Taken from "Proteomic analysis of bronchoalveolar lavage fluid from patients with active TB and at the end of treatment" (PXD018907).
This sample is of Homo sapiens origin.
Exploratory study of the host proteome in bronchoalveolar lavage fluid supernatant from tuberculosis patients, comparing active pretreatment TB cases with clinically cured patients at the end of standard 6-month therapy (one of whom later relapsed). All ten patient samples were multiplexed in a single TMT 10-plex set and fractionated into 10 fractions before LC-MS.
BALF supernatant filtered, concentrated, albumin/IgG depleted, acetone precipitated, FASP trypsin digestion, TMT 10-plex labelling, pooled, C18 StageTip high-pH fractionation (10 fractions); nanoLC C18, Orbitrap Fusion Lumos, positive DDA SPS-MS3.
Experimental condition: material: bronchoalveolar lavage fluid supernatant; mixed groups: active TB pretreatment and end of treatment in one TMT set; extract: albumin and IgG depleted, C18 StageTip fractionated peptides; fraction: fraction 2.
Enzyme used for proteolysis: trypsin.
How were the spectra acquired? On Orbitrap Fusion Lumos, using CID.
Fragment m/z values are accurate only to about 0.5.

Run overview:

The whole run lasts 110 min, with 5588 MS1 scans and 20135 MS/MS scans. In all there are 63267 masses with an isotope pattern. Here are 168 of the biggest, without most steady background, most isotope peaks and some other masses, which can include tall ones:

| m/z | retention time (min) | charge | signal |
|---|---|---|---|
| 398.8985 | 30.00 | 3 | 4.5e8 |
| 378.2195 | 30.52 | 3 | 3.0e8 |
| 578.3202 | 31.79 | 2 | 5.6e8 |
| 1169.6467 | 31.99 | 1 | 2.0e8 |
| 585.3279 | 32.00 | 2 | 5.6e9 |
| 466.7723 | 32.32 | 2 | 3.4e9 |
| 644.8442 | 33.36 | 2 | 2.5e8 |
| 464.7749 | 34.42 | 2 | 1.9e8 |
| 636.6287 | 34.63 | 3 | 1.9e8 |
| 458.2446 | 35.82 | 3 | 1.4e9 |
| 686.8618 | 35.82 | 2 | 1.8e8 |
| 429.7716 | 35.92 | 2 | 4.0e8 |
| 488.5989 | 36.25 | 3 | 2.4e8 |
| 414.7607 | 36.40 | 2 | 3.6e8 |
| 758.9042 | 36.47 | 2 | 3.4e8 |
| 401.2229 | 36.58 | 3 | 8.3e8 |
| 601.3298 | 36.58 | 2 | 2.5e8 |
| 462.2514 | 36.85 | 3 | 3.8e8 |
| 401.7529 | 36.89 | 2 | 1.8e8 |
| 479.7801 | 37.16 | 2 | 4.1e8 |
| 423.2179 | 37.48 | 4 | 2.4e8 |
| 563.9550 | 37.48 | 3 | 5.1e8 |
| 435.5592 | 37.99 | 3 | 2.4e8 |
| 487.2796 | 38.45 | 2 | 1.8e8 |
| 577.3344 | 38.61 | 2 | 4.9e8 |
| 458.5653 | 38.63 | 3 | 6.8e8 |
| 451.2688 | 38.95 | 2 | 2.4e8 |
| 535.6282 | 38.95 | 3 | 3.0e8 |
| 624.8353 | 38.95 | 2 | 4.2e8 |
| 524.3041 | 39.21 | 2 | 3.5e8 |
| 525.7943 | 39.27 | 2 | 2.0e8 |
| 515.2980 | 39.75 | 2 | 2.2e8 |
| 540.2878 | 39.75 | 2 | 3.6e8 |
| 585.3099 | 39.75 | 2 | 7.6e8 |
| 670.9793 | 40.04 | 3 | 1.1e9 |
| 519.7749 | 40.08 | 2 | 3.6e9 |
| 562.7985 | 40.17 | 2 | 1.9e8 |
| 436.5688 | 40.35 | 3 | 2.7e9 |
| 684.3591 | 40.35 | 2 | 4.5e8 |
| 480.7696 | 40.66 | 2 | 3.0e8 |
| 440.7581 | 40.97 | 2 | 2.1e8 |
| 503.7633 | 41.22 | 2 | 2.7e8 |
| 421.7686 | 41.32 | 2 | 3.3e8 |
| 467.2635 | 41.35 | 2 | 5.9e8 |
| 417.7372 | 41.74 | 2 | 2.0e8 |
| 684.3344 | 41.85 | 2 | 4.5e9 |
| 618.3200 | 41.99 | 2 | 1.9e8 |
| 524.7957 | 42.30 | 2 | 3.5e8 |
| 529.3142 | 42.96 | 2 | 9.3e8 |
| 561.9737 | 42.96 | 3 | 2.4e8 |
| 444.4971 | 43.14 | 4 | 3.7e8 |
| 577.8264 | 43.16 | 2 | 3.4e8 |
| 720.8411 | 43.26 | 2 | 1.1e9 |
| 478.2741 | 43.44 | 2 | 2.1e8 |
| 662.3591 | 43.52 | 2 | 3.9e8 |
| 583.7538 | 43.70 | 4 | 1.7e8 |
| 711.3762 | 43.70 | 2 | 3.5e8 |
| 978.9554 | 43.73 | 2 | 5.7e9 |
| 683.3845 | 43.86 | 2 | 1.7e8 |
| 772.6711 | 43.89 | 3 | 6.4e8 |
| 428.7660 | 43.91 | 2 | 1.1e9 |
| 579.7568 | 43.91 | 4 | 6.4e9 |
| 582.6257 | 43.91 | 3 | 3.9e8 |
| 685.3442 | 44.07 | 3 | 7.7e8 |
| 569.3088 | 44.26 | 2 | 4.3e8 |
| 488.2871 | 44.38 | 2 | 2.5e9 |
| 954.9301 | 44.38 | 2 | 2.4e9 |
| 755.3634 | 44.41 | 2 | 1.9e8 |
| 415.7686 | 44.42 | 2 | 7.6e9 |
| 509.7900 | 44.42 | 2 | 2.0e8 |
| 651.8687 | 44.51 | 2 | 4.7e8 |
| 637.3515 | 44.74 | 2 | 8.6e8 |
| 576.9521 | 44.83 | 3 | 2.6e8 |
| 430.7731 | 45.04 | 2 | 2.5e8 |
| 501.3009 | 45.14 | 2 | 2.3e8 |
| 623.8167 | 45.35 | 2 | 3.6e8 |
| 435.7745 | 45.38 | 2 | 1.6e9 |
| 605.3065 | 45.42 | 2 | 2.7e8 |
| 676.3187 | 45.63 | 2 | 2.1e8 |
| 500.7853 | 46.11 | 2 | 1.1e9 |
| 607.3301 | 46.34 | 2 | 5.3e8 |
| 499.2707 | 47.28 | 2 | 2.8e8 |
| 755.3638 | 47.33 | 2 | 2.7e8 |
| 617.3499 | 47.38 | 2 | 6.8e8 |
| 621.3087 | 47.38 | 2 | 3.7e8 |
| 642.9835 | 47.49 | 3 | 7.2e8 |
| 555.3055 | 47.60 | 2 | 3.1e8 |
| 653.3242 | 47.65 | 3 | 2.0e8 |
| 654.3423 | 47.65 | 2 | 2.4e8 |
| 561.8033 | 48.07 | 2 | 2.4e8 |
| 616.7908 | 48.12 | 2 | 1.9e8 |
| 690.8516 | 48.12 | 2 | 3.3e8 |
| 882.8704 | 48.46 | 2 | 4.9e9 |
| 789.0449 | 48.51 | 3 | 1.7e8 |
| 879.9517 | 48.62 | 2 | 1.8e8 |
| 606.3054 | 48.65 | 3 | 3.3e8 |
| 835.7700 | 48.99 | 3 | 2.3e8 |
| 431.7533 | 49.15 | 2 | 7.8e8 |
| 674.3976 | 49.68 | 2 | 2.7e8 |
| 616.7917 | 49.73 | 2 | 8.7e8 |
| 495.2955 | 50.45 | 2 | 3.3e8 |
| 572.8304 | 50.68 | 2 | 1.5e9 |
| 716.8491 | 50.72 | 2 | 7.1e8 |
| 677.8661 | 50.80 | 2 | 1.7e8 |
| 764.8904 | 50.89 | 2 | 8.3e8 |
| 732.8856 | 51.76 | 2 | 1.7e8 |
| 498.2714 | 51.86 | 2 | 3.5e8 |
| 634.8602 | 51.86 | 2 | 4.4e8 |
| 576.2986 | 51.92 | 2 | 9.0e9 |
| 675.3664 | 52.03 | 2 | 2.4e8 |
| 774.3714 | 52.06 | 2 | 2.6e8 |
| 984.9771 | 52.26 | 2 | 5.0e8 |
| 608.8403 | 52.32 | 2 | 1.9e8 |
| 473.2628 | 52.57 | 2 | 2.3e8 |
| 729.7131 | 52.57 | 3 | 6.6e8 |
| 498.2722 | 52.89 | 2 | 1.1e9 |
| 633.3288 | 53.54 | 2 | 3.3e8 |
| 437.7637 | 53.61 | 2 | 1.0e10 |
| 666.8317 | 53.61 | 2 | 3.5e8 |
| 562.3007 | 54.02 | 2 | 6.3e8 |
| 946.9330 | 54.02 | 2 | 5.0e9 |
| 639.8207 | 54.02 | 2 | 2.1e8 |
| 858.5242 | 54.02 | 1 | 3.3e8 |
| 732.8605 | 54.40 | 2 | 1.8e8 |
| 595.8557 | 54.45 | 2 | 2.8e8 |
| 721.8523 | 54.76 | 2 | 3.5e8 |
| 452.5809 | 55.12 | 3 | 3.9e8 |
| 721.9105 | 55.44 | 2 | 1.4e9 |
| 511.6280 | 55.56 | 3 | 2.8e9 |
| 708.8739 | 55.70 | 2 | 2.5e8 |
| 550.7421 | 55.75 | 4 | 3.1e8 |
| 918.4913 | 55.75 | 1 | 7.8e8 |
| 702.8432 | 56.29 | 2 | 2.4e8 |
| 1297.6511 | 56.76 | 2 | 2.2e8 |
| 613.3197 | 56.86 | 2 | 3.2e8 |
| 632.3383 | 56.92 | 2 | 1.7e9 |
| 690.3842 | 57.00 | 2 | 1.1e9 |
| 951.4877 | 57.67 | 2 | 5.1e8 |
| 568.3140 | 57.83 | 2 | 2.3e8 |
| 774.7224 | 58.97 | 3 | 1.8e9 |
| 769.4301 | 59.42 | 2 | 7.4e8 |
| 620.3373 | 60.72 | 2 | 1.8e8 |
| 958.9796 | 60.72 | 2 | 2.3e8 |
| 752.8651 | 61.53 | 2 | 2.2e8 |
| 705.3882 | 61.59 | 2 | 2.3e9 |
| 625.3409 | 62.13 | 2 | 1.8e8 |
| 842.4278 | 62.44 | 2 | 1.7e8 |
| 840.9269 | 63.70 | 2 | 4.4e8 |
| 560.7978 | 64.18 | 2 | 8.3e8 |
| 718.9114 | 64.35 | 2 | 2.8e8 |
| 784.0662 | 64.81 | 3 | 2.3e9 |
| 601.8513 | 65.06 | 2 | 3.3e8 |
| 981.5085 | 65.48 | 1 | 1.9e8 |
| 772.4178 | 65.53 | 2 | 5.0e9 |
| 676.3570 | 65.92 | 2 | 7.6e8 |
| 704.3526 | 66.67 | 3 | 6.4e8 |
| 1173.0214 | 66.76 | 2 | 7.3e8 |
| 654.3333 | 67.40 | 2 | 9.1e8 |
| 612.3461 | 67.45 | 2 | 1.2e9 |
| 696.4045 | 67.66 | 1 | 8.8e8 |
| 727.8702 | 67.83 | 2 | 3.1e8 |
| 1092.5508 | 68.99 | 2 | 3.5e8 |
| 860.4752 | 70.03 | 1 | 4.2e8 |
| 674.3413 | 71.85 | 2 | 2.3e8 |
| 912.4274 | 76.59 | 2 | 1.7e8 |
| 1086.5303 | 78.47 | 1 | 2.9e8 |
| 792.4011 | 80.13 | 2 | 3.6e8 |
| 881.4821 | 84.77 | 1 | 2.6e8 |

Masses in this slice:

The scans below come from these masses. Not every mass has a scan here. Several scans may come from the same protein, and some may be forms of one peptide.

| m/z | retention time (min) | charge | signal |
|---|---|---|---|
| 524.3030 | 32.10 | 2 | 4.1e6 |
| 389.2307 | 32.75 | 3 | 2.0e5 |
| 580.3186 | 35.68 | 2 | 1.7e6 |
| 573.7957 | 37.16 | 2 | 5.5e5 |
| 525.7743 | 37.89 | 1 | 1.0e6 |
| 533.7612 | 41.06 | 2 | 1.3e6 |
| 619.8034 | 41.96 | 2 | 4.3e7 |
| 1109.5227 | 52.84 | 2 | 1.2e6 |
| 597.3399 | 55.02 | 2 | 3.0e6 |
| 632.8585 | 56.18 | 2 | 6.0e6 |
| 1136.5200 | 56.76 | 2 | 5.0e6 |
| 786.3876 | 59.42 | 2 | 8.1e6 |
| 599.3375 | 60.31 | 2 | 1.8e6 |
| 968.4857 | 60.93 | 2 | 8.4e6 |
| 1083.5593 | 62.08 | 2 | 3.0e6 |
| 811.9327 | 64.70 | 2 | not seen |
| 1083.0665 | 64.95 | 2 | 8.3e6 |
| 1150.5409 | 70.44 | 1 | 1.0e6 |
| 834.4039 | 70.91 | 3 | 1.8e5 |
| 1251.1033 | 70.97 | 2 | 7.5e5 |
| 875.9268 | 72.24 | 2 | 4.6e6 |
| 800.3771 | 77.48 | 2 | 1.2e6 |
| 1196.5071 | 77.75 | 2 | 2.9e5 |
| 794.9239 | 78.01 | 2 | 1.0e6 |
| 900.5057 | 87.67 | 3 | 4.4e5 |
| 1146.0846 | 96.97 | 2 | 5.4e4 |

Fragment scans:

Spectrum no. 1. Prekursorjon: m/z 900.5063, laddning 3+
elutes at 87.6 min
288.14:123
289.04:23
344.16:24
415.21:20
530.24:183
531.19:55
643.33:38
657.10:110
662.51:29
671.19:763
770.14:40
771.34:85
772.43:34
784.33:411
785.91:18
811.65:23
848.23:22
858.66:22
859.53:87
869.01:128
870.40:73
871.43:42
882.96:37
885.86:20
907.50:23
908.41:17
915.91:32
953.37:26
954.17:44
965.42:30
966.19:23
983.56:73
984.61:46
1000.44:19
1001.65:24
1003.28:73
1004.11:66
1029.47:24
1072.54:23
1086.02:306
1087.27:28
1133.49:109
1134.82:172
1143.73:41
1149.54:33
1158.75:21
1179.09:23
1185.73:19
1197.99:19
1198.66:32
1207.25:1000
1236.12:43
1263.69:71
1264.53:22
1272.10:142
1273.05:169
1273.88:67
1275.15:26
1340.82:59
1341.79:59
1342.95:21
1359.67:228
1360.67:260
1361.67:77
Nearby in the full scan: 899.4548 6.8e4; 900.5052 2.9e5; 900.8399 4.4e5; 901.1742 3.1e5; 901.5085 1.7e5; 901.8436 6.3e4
Putative peptide: [TMT6plex]-NADLQVLK[TMT6plex]PEPELVYEDLR
Reliability: confident
Fragment matches:
b8++ or y11-H2O++	671.19
b10++	784.33
y16++	1086.02
y11	1359.67
b3	530.24
y17-NH3++	1134.82
y2	288.14
y9	1133.49
b5	771.34
b14++	1003.28
b7	983.56
b6	870.40
b8 M+1	1341.79
b8	1340.82
b3 M+1	531.19
b7 M+1	984.61
b6 M+1	871.43
b4	643.33
b5 M+1	772.43
b1	344.16
y7	907.50
b2	415.21
y7 M+1	908.41

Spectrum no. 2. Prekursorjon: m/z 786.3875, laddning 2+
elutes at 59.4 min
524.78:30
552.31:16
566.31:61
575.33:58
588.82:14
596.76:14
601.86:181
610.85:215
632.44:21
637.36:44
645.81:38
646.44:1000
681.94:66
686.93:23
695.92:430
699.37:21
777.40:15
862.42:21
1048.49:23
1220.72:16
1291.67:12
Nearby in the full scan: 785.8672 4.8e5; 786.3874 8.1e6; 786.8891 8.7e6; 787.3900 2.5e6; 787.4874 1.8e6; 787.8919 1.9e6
Putative peptide: [TMT6plex]-QGHFYGETAAVY
Reliability: confident
Fragment matches:
b10++	646.44
b11++	695.92
b9++	610.85
b9-H2O++	601.86
b8-H2O++	566.31
b8++	575.33
b7++	524.78
b7	1048.49
b4	699.37
b5	862.42
b3	552.31
b10	1291.67

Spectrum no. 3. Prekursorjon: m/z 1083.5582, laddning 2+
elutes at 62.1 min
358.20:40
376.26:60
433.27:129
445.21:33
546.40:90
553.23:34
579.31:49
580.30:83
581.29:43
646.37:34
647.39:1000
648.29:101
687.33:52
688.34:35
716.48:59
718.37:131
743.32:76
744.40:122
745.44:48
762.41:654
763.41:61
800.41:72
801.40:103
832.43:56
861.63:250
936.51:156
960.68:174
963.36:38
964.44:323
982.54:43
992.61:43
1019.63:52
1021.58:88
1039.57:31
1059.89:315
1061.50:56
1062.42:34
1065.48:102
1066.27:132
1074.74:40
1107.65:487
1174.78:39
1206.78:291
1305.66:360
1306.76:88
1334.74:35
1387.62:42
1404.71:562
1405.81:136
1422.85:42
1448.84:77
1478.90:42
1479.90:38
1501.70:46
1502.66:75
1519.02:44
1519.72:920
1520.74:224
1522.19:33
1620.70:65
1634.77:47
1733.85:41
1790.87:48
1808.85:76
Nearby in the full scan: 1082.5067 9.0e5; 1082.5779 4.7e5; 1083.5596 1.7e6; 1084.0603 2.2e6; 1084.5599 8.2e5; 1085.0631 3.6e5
Putative peptide: [TMT6plex]-QSSGENC[Carbamidomethyl]DVVVN[Deamidated]TLGK[TMT6plex]
Reliability: confident
Fragment matches:
y4	647.39
b12	1519.72
y5	762.41
b11	1404.71
b8	1107.65
b10	1305.66
a7	964.44
y8	1059.89
b9	1206.78
y6	861.63
b12 M+1	1520.74
y7	960.68
b11 M+1	1405.81
b5	718.37
y2	433.27
y5-H2O	744.40
y4 M+1	648.29
y3	546.40
b10 M+1	1306.76
y11	1448.84
y15	1808.85
b12-NH3	1502.66
b13	1620.70
y5 M+1	763.41
y1	376.26
b6	832.43
y13	1634.77
b12-H2O	1501.70
b7	992.61
b11-NH3	1387.62
b14	1733.85
parent-H2O++	1074.74
b1	358.20
y9	1174.78
y10	1334.74
b2	445.21

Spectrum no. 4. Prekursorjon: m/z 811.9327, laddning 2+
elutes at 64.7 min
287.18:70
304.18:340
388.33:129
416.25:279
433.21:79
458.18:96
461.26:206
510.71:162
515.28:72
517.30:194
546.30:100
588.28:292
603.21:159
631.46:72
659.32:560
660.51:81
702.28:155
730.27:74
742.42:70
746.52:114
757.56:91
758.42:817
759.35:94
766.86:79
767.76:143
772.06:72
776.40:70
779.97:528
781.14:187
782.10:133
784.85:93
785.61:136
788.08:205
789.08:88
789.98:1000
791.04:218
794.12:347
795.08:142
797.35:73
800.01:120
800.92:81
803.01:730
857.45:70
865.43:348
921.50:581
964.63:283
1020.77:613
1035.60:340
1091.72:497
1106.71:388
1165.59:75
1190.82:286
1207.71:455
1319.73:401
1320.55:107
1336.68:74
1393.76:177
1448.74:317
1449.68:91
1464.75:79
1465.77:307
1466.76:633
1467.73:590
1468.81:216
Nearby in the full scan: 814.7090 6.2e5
Putative peptide: [TMT6plex]-GETAAVYVAVEER
Reliability: confident
Fragment matches:
b6	758.42
parent-H2O++	803.01
b7	921.50
b5	659.32
b9	1091.72
y11	1207.71
b11	1319.73
y10	1106.71
y7	865.43
y2	304.18
y9	1035.60
b12	1448.74
b4	588.28
b10	1190.82
y8	964.63
b2	416.25
b3	517.30
y5	603.21
y6	702.28
a2	388.33
b11 M+1	1320.55
b6 M+1	759.35
b12 M+1	1449.68
b5 M+1	660.51
y3	433.21
y12	1336.68
y4-NH3	515.28
a5	631.46

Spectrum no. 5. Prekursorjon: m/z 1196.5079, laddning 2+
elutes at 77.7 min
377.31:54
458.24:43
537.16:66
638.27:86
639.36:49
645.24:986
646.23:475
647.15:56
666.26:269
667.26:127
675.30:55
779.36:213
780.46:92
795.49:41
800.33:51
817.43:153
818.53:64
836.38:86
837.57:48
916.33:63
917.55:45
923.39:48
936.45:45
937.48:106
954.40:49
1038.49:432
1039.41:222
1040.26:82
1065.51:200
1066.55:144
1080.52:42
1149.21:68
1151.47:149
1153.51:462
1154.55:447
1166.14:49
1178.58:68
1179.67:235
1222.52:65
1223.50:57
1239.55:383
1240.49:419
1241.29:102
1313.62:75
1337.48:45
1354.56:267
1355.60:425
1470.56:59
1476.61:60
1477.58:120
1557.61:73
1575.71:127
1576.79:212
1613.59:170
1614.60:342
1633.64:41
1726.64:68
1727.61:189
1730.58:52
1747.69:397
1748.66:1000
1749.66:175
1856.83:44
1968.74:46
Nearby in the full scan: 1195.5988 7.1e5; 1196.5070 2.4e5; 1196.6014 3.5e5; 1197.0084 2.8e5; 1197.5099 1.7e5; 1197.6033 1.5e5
Putative peptide: [TMT6plex]-FC[Carbamidomethyl]EIGSDDC[Carbamidomethyl]YVGDGYSYR
Reliability: confident
Fragment matches:
y5	645.24
y5 M+1	646.23
b8	1153.51
b7	1038.49
b13	1747.69
y10	1239.55
b12-H2O	1614.60
b3	666.26
y11	1354.56
b7 M+1	1039.41
b4	779.36
y14	1613.59
y7	817.43
b3 M+1	667.26
b11	1575.71
b4 M+1	780.46
b5	836.38
a3	638.27
b9	1313.62
b11-H2O	1557.61
y15	1726.64
b2	537.16
y10-NH3	1222.52
y8	916.33
b10	1476.61
y10-NH3 M+1	1223.50
b1	377.31
y7-NH3	800.33
b6	923.39
b5 M+1	837.57
y11-NH3	1337.48

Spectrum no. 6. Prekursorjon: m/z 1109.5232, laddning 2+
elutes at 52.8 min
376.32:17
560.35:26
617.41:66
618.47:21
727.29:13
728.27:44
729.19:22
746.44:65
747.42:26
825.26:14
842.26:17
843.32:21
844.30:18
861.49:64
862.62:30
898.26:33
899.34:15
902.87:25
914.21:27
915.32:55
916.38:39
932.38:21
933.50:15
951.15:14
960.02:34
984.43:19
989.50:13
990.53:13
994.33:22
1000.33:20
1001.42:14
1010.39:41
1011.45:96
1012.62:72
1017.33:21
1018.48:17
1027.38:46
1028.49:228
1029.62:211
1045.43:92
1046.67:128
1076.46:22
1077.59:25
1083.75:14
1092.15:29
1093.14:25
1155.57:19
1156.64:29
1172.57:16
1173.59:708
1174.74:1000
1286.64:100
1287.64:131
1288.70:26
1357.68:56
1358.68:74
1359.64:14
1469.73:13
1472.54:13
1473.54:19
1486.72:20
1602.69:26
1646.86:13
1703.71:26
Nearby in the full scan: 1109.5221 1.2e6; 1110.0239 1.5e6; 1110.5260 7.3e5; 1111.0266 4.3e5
Putative peptide: WNNTGC[Carbamidomethyl]QALPSQDEGPSK[TMT6plex]
Reliability: confident
Fragment matches:
y9	1173.59
b9-NH3	1028.49
y10	1286.64
b9	1045.43
y4	617.41
y5	746.44
y6	861.49
b8-NH3	915.32
b9-H2O	1027.38
b8-NH3 M+1	916.38
y6 M+1	862.62
y9-NH3	1156.64
y3	560.35
y5 M+1	747.42
y8	1076.46
y4 M+1	618.47
b8	932.38
b7-H2O	843.32
y9-H2O	1155.57
y1	376.32
b8 M+1	933.50
y7	989.50

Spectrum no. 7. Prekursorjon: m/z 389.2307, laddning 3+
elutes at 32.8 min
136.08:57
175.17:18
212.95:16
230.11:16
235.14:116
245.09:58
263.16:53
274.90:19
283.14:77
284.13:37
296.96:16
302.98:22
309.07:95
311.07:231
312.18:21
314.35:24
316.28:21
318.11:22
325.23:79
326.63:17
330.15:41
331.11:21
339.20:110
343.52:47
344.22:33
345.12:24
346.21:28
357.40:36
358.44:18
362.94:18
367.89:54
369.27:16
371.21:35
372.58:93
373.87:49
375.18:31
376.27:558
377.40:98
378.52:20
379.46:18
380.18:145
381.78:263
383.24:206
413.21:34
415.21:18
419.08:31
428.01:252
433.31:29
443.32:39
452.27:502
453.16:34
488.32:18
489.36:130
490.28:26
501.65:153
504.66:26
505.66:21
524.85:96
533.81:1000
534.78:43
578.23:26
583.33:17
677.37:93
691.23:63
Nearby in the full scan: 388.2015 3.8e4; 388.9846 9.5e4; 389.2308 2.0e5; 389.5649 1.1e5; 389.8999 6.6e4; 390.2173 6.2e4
Putative peptide: VYREELK[TMT6plex]
Reliability: confident
Fragment matches:
y6++	533.81
y1	376.27
y5++	452.27
parent-H2O+++	383.24
y2	489.36
a2	235.14
b5++	339.20
y1 M+1	377.40
y6-H2O++	524.85
b5	677.37
Imm-Y	136.08
b2	263.16
y2 M+1	490.28

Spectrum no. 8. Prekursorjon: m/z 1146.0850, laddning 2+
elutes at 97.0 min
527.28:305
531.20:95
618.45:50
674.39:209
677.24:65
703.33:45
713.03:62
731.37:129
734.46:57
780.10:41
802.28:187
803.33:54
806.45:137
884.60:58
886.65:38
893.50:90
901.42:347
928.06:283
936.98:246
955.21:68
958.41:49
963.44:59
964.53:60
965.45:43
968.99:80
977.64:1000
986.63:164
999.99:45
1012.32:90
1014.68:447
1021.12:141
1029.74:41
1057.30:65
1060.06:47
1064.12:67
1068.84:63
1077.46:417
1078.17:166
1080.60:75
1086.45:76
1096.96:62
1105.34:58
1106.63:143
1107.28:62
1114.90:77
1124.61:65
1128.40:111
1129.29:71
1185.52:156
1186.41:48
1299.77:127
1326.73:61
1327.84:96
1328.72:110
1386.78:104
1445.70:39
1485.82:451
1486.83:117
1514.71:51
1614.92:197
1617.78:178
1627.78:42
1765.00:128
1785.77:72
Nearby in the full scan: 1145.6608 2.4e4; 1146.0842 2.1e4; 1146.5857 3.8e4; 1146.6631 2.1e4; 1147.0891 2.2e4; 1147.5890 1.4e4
Putative peptide: [TMT6plex]-SPIFGPEEVNSVEGNSVSIT
Reliability: confident
Fragment matches:
b12	1485.82
b3	527.28
b4	674.39
b13	1614.92
y16	1617.78
b9	1185.52
y11	1106.63
y8	806.45
b5	731.37
y17	1765.00
b10	1299.77
b12 M+1	1486.83
b11	1386.78
b8	1086.45
b15	1785.77
y7	677.24
b9 M+1	1186.41
y14-H2O	1445.70

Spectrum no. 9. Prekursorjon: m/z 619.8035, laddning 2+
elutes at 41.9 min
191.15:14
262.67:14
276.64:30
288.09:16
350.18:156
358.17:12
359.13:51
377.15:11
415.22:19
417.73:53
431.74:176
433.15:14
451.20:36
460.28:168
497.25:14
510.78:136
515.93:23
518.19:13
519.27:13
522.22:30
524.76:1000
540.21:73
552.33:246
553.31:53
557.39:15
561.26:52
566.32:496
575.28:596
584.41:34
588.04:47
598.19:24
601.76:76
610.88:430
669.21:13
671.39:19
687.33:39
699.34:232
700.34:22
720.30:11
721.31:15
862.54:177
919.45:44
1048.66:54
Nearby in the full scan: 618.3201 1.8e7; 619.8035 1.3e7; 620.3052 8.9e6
Relative to scan 2, the neutral mass is about 333.17 Da lighter. Shared peaks include that scan's b3, b4, b5, b7, b7++ and b8++.
Putative peptide: [TMT6plex]-QGHFYGETA
Reliability: confident
Fragment matches:
b7++	524.76
b8++	575.28
b8-H2O++	566.32
parent-H2O++	610.88
b3	552.33
b4	699.34
b5	862.54
b5++	431.74
b6++	460.28
b4++	350.18
y5	540.21
b7	1048.66
b3 M+1	553.31
y4-H2O	359.13
b6	919.45
y6	687.33
y5-H2O	522.22
b4 M+1	700.34
y2	191.15

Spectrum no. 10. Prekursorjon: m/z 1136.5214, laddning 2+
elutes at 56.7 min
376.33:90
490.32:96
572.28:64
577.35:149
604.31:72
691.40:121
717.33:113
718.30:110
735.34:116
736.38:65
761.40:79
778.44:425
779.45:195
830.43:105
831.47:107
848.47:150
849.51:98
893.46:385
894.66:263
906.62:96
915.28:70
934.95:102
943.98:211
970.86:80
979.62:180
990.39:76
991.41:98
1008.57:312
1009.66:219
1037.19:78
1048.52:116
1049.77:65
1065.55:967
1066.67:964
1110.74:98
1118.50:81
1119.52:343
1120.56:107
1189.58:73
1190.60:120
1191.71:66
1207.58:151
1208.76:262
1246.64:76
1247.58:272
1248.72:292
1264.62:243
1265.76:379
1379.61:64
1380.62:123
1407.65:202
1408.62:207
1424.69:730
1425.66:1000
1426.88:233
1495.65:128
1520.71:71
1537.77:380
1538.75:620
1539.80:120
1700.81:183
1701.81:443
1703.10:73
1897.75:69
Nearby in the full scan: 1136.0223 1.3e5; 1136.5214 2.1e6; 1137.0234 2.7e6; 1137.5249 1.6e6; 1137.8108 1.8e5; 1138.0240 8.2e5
Putative peptide: LSDAGQYLC[Carbamidomethyl]QAGDDSNSNK[TMT6plex]
Reliability: confident
Fragment matches:
y8	1065.55
y11	1424.69
y5	778.44
y6	893.46
y12	1537.77
b10-NH3 or y9-NH3	1119.52
y7	1008.57
b12-NH3 or y10-NH3	1247.58
y6 M+1	894.66
y10 or b12	1264.62
y7 M+1	1009.66
y11-NH3 M+1	1408.62
y11-NH3	1407.65
y5 M+1	779.45
y13	1700.81
b11	1207.58
b8	848.47
y3	577.35
y4	691.40
b11-NH3	1190.60
b7	735.34
y8-NH3	1048.52
b7-H2O	717.33
b8-NH3	831.47
b8-H2O	830.43
b8 M+1	849.51
b9-NH3 or y7-NH3	991.41
y2	490.32
y1	376.33
b10-H2O	1118.50
y5-NH3	761.40
b9-H2O	990.39
b11-H2O	1189.58
y12-NH3	1520.71
y14++	915.28
b11-NH3 M+1	1191.71
b7 M+1	736.38
b6	572.28
b13	1379.61

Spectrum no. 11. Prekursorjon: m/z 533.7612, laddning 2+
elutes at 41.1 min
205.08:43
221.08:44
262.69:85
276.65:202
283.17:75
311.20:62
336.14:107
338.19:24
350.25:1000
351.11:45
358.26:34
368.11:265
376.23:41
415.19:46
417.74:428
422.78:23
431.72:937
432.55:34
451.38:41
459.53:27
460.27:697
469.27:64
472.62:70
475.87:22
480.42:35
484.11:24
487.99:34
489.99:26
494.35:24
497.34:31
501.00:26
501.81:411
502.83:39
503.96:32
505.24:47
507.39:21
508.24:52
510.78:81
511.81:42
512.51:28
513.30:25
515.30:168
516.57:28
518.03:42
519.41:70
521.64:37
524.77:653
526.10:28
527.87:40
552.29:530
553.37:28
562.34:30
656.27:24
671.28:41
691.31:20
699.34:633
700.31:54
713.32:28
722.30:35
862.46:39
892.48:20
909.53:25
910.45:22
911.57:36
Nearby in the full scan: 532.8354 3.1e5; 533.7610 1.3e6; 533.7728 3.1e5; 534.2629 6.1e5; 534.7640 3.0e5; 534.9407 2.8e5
Relative to scan 9, the neutral mass is about 172.08 Da lighter. The peaks in common include that scan's b3, b4, b4++, b5, b5++ and b6++. Moved by the same mass: that scan's y5 to 368.11 (y3 here), y6 to 515.30 (y4 here).
Putative peptide: [TMT6plex]-QGHFYGE
Reliability: confident
Fragment matches:
b4++	350.25
b5++	431.72
b6++	460.27
parent-H2O++	524.77
b4	699.34
b3	552.29
y3	368.11
y4	515.30
b4 M+1	700.31
b2	415.19
y2	205.08
b5	862.46
b1	358.26
b3 M+1	553.37
y6-H2O	691.31

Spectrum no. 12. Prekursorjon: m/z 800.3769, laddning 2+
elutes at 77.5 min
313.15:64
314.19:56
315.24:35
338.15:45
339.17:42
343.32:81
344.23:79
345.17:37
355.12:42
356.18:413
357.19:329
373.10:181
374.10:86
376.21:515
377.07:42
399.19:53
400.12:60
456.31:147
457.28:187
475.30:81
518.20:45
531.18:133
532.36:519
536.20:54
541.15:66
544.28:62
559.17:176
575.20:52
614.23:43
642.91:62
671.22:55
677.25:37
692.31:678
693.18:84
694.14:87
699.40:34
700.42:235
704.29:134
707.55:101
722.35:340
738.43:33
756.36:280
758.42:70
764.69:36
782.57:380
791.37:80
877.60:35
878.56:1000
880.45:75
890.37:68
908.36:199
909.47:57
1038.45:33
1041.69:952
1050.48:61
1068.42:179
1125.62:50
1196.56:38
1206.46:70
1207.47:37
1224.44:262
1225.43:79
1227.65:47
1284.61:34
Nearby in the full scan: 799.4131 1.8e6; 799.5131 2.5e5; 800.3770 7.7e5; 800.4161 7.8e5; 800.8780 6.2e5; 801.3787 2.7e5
Putative peptide: ADEGWYWC[Carbamidomethyl]GVK[TMT6plex]
Reliability: confident
Fragment matches:
y5	878.56
y6	1041.69
y4	692.31
y3	532.36
y1	376.21
b6	722.35
b10	1224.44
b7	908.36
y2-H2O	457.28
b4	373.10
b8	1068.42
b5	559.17
b6-H2O	704.29
a5	531.18
y9++	707.55
y4 M+1	693.18
y2	475.30
parent-H2O++	791.37
b10 M+1	1225.43
b10-H2O	1206.46
b7-H2O	890.37
b5-H2O	541.15
y8++	642.91
b8-H2O	1050.48
b7 M+1	909.47
y7	1227.65
y1 M+1	377.07
b4-H2O	355.12
a10	1196.56
b10-H2O M+1	1207.47
y8	1284.61

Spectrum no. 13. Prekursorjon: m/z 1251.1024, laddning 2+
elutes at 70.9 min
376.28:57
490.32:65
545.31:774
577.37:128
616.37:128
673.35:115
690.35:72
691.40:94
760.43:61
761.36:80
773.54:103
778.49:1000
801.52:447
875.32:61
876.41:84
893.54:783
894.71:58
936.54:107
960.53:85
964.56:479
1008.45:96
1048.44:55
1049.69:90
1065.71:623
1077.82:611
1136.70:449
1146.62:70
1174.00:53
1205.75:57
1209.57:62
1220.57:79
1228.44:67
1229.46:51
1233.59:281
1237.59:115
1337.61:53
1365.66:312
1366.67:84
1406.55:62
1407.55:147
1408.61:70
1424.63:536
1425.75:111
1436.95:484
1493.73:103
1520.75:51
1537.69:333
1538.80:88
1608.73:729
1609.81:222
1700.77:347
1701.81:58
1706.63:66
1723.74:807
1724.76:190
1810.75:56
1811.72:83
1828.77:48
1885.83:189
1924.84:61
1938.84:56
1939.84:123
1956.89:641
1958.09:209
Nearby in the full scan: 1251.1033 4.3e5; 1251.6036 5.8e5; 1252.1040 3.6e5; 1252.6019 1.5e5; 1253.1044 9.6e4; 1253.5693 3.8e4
Relative to scan 10, the neutral mass is about 229.16 Da heavier. The peaks in common include that scan's y4, y5, y6, y7, y8, y11, y12 and y13. Moved by the same mass: that scan's b6 to 801.52, b7 to 964.56, b13 to 1608.73.
Putative peptide: [TMT6plex]-LSDAGQYLC[Carbamidomethyl]QAGDDSNSNK[TMT6plex]
Reliability: confident
Fragment matches:
y5	778.49
b14	1723.74
y6	893.54
b3	545.31
b13	1608.73
y16	1956.89
y8	1065.71
y11	1424.63
b7	964.56
y9	1136.70
b6	801.52
y13	1700.77
y12	1537.69
b10	1365.66
b13 M+1	1609.81
b14 M+1	1724.76
y15	1885.83
y11-NH3	1407.55
b4	616.37
y3	577.37
y16-NH3	1939.84
b9	1237.59
b5	673.35
y11 M+1	1425.75
a7	936.54
a6	773.54
b12	1493.73
y7	1008.45
y4	691.40
a8	1049.69
y12 M+1	1538.80
b10 M+1	1366.67
y6-NH3	876.41
y5-NH3	761.36
b9-NH3	1220.57
y11-NH3 M+1	1408.61
b14-NH3	1706.63
y2	490.32
a9	1209.57
y11-H2O	1406.55
y6-H2O	875.32
b16	1924.84
y13 M+1	1701.81
y6 M+1	894.71
y1	376.28
y16-H2O	1938.84
y8-NH3	1048.44
a10	1337.61
y12-NH3	1520.75
y14	1828.77

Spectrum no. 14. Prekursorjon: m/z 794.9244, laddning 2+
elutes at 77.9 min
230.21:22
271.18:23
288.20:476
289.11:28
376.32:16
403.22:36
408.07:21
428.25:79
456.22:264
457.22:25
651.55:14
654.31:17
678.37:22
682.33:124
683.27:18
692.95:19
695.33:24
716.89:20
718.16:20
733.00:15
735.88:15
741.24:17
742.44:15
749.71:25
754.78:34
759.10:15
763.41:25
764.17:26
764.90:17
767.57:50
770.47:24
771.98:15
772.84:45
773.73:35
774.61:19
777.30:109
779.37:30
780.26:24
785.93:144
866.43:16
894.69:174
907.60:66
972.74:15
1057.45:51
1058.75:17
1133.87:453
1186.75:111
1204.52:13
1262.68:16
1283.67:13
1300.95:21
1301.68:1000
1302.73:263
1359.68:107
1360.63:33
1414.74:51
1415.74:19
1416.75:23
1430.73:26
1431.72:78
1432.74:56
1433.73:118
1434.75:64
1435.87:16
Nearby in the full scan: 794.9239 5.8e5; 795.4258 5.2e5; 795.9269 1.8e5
Relative to scan 1, the neutral mass is about 1110.66 Da lighter. Shared peaks include that scan's y2, y7 and y9.
Putative peptide: [TMT6plex]-PEPELVYEDLR
Reliability: confident
Fragment matches:
b9	1301.68
y2	288.20
y9	1133.87
b2	456.22
b9 M+1	1302.73
b6	894.69
parent-H2O++	785.93
b4	682.33
b8	1186.75
b5-H2O or y6-NH3	777.30
a2	428.25
y7	907.60
b10	1414.74
b7	1057.45
a5	767.57
y3	403.22
b2 M+1	457.22
y5	695.33
y2-NH3	271.18
y5-NH3	678.37
b10 M+1	1415.74
b4 M+1	683.27

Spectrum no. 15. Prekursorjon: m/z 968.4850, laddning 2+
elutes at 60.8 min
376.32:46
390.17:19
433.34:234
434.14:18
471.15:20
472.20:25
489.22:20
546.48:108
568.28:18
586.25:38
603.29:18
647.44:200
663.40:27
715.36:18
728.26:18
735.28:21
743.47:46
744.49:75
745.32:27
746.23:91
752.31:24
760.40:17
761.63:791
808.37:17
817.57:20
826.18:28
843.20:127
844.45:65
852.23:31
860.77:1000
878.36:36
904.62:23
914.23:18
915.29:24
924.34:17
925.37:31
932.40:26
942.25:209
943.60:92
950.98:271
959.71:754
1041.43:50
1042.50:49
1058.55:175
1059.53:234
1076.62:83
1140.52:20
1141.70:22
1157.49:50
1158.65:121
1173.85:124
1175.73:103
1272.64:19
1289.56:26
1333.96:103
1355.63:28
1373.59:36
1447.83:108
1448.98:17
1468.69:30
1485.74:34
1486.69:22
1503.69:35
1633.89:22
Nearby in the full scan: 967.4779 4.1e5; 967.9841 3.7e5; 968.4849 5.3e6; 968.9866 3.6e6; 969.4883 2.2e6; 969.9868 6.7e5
Compared with scan 3, the neutral mass is about 230.15 Da lighter. Recurring here: that scan's y1, y2, y3 and y4. Shifted by that mass: scan 3's b12 to 1289.56, b14 to 1503.69.
Putative peptide: QSSGENC[Carbamidomethyl]DVVVNTLGK[TMT6plex]
Reliability: confident
Fragment matches:
y6	860.77
y5	761.63
y2	433.34
b10-NH3	1059.53
y4	647.44
b10-H2O or y8	1058.55
y9	1173.85
b11-NH3	1158.65
y3	546.48
y11	1447.83
b11	1175.73
y10	1333.96
b7-NH3	746.23
b10	1076.62
y5-NH3	744.49
b11-H2O	1157.49
y1	376.32
y5-H2O	743.47
b6-NH3	586.25
b13-NH3	1373.59
b8	878.36
b14	1503.69
b14-H2O	1485.74
b12	1289.56
b5-NH3	472.20
y15++	904.62
y13	1633.89
a7	735.28
b5-H2O	471.15
b12-NH3	1272.64
b6	603.29
y11 M+1	1448.98

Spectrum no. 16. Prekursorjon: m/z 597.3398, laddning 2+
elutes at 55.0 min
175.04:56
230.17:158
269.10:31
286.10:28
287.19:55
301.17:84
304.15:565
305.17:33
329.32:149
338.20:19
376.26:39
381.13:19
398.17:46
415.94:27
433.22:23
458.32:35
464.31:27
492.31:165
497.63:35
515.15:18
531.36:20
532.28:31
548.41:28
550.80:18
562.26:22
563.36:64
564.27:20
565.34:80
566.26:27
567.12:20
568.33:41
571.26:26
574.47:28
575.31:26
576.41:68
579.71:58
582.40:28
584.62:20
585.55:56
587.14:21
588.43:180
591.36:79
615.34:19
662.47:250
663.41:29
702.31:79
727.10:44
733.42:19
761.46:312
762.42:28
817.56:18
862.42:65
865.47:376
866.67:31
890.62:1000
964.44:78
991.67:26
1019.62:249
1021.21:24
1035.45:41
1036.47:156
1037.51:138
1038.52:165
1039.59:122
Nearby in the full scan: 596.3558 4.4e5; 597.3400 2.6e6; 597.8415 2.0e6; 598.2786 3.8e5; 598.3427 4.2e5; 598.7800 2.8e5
Compared with scan 4, the neutral mass is about 429.19 Da lighter. Shared peaks include scan 4's y2, y3, y6 and y7. Moved by the same mass: scan 4's b6 to 329.32 (b1 here), b7 to 492.31 (b2 here), b9 to 662.47 (b4 here), b10 to 761.46 (b5 here), b11 to 890.62 (b6 here).
Putative peptide: [TMT6plex]-VYVAVEER
Reliability: confident
Fragment matches:
b6	890.62
y2	304.15
y7	865.47
b5	761.46
b4	662.47
b7	1019.62
parent-H2O++	588.43
b2	492.31
b1	329.32
a1	301.17
b3	591.36
y6	702.31
a3	563.36
y1	175.04
y2-NH3	287.19
y4	532.28
b4 M+1	663.41
b5 M+1	762.42
y2-H2O	286.10
a2	464.31
y3	433.22

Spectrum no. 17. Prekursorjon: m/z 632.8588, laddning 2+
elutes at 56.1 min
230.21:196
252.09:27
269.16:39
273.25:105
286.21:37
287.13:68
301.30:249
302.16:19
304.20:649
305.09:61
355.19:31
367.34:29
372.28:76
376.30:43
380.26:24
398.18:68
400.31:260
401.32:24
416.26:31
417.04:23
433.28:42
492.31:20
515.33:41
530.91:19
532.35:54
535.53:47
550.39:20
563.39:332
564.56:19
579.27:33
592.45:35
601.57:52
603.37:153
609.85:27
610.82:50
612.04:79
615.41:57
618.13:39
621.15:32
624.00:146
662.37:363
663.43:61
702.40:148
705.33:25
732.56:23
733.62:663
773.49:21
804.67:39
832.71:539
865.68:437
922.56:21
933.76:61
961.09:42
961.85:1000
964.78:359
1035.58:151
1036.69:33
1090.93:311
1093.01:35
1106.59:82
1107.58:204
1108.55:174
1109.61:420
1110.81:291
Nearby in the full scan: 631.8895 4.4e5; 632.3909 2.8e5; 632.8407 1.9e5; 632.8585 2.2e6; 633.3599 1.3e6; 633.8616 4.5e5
Compared with scan 16, the neutral mass is about 71.04 Da heavier. Shared peaks include that scan's y2, y3, y4, y6 and y7. Shifted by that mass: that scan's b1 to 400.31 (b2 here), b2 to 563.39 (b3 here), b3 to 662.37 (b4 here), b4 to 733.62 (b5 here), b5 to 832.71 (b6 here).
Putative peptide: [TMT6plex]-AVYVAVEER
Reliability: confident
Fragment matches:
b7	961.85
b5	733.62
y2	304.20
b6	832.71
y7	865.68
b4	662.37
y8	964.78
b3	563.39
b8	1090.93
b2	400.31
b1	301.30
y5	603.37
y6	702.40
parent-H2O++	624.00
a1	273.25
a2	372.28
y2-NH3	287.13
b4 M+1	663.43
y4	532.35
a3	535.53
y3	433.28
y4-NH3	515.33
y2-H2O	286.21
y3-NH3	416.26
b2 M+1	401.32
b3 M+1	564.56

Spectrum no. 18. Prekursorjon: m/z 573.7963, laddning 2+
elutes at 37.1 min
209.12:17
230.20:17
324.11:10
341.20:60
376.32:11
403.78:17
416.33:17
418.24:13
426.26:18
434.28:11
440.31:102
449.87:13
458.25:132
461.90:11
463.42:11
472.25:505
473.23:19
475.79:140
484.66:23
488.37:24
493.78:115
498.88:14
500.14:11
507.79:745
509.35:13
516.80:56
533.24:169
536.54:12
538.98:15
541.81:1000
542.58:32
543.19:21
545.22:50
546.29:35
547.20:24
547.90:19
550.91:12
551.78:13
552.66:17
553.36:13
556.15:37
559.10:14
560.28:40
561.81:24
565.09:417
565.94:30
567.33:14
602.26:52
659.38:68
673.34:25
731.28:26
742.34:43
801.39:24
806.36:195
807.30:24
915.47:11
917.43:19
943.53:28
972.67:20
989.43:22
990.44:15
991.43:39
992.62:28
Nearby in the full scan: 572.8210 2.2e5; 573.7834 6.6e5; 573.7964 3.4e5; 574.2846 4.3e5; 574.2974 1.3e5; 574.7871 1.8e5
Putative peptide: [TMT6plex]-WEGAQNGR
Reliability: probable
Fragment matches:
parent-H2O++	565.09
y7	731.28
b4	673.34
b5	801.39

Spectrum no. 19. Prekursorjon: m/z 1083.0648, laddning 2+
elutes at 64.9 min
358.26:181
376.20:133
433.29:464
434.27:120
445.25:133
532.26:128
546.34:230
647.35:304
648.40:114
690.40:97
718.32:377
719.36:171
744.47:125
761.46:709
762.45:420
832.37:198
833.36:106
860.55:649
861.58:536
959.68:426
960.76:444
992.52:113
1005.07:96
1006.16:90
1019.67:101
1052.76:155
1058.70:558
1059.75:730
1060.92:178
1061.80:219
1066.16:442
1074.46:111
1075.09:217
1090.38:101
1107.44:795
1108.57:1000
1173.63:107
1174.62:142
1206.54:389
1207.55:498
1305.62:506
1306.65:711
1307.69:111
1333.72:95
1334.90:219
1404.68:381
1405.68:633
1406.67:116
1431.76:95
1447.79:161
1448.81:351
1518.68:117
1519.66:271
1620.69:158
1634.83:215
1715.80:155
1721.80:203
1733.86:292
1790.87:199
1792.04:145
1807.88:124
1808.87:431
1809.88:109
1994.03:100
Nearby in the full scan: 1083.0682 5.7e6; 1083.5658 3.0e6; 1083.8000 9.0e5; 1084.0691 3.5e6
Against scan 15, the neutral mass is about 229.16 Da heavier. The peaks in common include scan 15's y2, y3, y4, y5, y6, y9, y10 and y11. Shifted by that mass: that scan's b6 to 832.37, b8 to 1107.44, b10 to 1305.62, b11 to 1404.68, b12 to 1518.68.
Putative peptide: [TMT6plex]-QSSGENC[Carbamidomethyl]DVVVNTLGK[TMT6plex]
Reliability: confident
Fragment matches:
b8	1107.44
y5	761.46
y6	860.55
y8	1058.70
b10	1305.62
y2	433.29
y7	959.68
y5 M+1	762.45
b9	1206.54
b11	1404.68
b5	718.32
y4	647.35
y3	546.34
y15-NH3	1790.87
b6	832.37
b1	358.26
b5 M+1	719.36
y11	1447.79
b14-NH3	1715.80
y15-NH3 M+1	1792.04
b2	445.25
y1	376.20
b3	532.26
y5-NH3	744.47
y15	1807.88
y2 M+1	434.27
b12	1518.68
y4 M+1	648.40
b7	992.52
y9	1173.63
b6 M+1	833.36
b8-NH3	1090.38
a5	690.40
y10	1333.72

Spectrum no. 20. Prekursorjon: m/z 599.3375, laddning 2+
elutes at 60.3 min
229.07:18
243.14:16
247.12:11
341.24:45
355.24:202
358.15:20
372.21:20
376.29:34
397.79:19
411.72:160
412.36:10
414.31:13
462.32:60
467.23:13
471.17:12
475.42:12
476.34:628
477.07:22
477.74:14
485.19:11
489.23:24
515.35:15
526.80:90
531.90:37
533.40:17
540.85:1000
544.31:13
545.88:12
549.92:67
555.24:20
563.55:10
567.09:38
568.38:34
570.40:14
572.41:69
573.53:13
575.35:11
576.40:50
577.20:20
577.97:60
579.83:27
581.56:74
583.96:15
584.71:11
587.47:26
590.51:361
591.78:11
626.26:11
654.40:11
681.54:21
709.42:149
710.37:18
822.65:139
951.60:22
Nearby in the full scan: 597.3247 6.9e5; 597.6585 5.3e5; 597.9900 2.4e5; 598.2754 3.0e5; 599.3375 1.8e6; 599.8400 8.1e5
Putative peptide: [TMT6plex]-ALTGHLEEV
Reliability: confident
Fragment matches:
b8++	540.85
b7++	476.34
parent-H2O++	590.51
b5++	355.24
b6++	411.72
b5	709.42
b6	822.65
b4	572.41
y3	376.29
y4	489.23
b7	951.60
a5	681.54
y3-H2O	358.15
b5 M+1	710.37
b4 M+1	573.53

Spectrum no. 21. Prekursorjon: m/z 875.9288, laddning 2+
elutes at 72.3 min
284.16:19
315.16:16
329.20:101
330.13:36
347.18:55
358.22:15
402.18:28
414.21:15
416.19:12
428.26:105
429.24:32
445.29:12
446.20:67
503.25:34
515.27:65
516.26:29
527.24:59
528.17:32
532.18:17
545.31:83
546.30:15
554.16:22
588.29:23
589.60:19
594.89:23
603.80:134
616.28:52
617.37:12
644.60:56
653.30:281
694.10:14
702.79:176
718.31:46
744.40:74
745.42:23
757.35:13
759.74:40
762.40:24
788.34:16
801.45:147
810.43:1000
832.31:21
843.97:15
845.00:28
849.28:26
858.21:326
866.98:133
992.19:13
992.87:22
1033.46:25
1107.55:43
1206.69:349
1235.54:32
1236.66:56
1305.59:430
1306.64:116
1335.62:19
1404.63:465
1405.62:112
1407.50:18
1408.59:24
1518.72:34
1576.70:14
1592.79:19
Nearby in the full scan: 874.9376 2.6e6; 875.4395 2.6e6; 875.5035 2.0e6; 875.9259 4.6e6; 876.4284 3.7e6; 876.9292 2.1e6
Against scan 19, this peptide measures about 414.27 Da lighter. Shared peaks include that scan's b2, b5, b6, b8, b9, b10, b11 and b12. Moved by the same mass: scan 19's y5 to 347.18 (y3 here), y6 to 446.20 (y4 here), y7 to 545.31 (y5 here), y11 to 1033.46 (y9 here).
Putative peptide: [TMT6plex]-QSSGENC[Carbamidomethyl]DVVVNTL
Reliability: confident
Fragment matches:
b11	1404.63
b10	1305.59
b9	1206.69
parent-H2O++	866.98
b11 M+1	1405.62
b2-NH3 or y4-H2O	428.26
y3-H2O	329.20
y5	545.31
y4	446.20
b3-NH3	515.27
y5-H2O	527.24
y3	347.18
b5	718.31
b8	1107.55
b12	1518.72
b3-NH3 M+1	516.26
y9	1033.46
b6	832.31
y5 M+1	546.30
b1	358.22
b2	445.29

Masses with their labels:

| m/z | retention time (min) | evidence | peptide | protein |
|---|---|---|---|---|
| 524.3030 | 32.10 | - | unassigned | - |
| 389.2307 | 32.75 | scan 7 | VYREELK[TMT6plex] | ANXA1 |
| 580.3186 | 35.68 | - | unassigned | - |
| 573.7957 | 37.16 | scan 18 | [TMT6plex]-WEGAQNGR | PIGR |
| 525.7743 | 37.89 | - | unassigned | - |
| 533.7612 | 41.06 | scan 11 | [TMT6plex]-QGHFYGE | PIGR |
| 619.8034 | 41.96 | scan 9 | [TMT6plex]-QGHFYGETA | PIGR |
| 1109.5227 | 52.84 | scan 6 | WNNTGC[Carbamidomethyl]QALPSQDEGPSK[TMT6plex] | PIGR |
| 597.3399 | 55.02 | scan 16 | [TMT6plex]-VYVAVEER | PIGR |
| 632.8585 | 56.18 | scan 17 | [TMT6plex]-AVYVAVEER | PIGR |
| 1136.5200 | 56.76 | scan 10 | LSDAGQYLC[Carbamidomethyl]QAGDDSNSNK[TMT6plex] | PIGR |
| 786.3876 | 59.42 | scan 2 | [TMT6plex]-QGHFYGETAAVY | PIGR |
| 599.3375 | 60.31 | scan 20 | [TMT6plex]-ALTGHLEEV | ANXA1 |
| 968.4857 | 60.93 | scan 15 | QSSGENC[Carbamidomethyl]DVVVNTLGK[TMT6plex] | PIGR |
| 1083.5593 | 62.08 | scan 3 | [TMT6plex]-QSSGENC[Carbamidomethyl]DVVVN[Deamidated]TLGK[TMT6plex] | PIGR |
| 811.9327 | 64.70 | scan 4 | [TMT6plex]-GETAAVYVAVEER | PIGR |
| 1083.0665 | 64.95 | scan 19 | [TMT6plex]-QSSGENC[Carbamidomethyl]DVVVNTLGK[TMT6plex] | PIGR |
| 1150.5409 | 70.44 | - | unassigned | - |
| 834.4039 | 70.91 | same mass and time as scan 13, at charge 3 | [TMT6plex]-LSDAGQYLC[Carbamidomethyl]QAGDDSNSNK[TMT6plex] | PIGR |
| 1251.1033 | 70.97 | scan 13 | [TMT6plex]-LSDAGQYLC[Carbamidomethyl]QAGDDSNSNK[TMT6plex] | PIGR |
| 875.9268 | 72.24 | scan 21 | [TMT6plex]-QSSGENC[Carbamidomethyl]DVVVNTL | PIGR |
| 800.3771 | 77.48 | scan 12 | ADEGWYWC[Carbamidomethyl]GVK[TMT6plex] | PIGR |
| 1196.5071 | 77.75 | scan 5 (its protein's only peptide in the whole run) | [TMT6plex]-FC[Carbamidomethyl]EIGSDDC[Carbamidomethyl]YVGDGYSYR | HABP2 (rests on one peptide) |
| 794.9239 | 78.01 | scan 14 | [TMT6plex]-PEPELVYEDLR | PIGR |
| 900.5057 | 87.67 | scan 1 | [TMT6plex]-NADLQVLK[TMT6plex]PEPELVYEDLR | PIGR |
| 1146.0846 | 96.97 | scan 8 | [TMT6plex]-SPIFGPEEVNSVEGNSVSIT | PIGR |

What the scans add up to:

- Scans 1, 2, 3, 4, 6, 8, 9, 10, 11, 12, 13, 14, 15, 16, 17, 18, 19 and 21: 15 peptides of Polymeric immunoglobulin receptor (PIGR, P01833). These scans cover residues 20-39, 212-230, 232-250, 273-288, 387-394, 498-515 and 537-565 of its 764 residues.
- Scans 7 and 20: 2 peptides of Annexin A1 (ANXA1, P04083). These scans cover residues 99-107 and 155-161 of its 346 residues.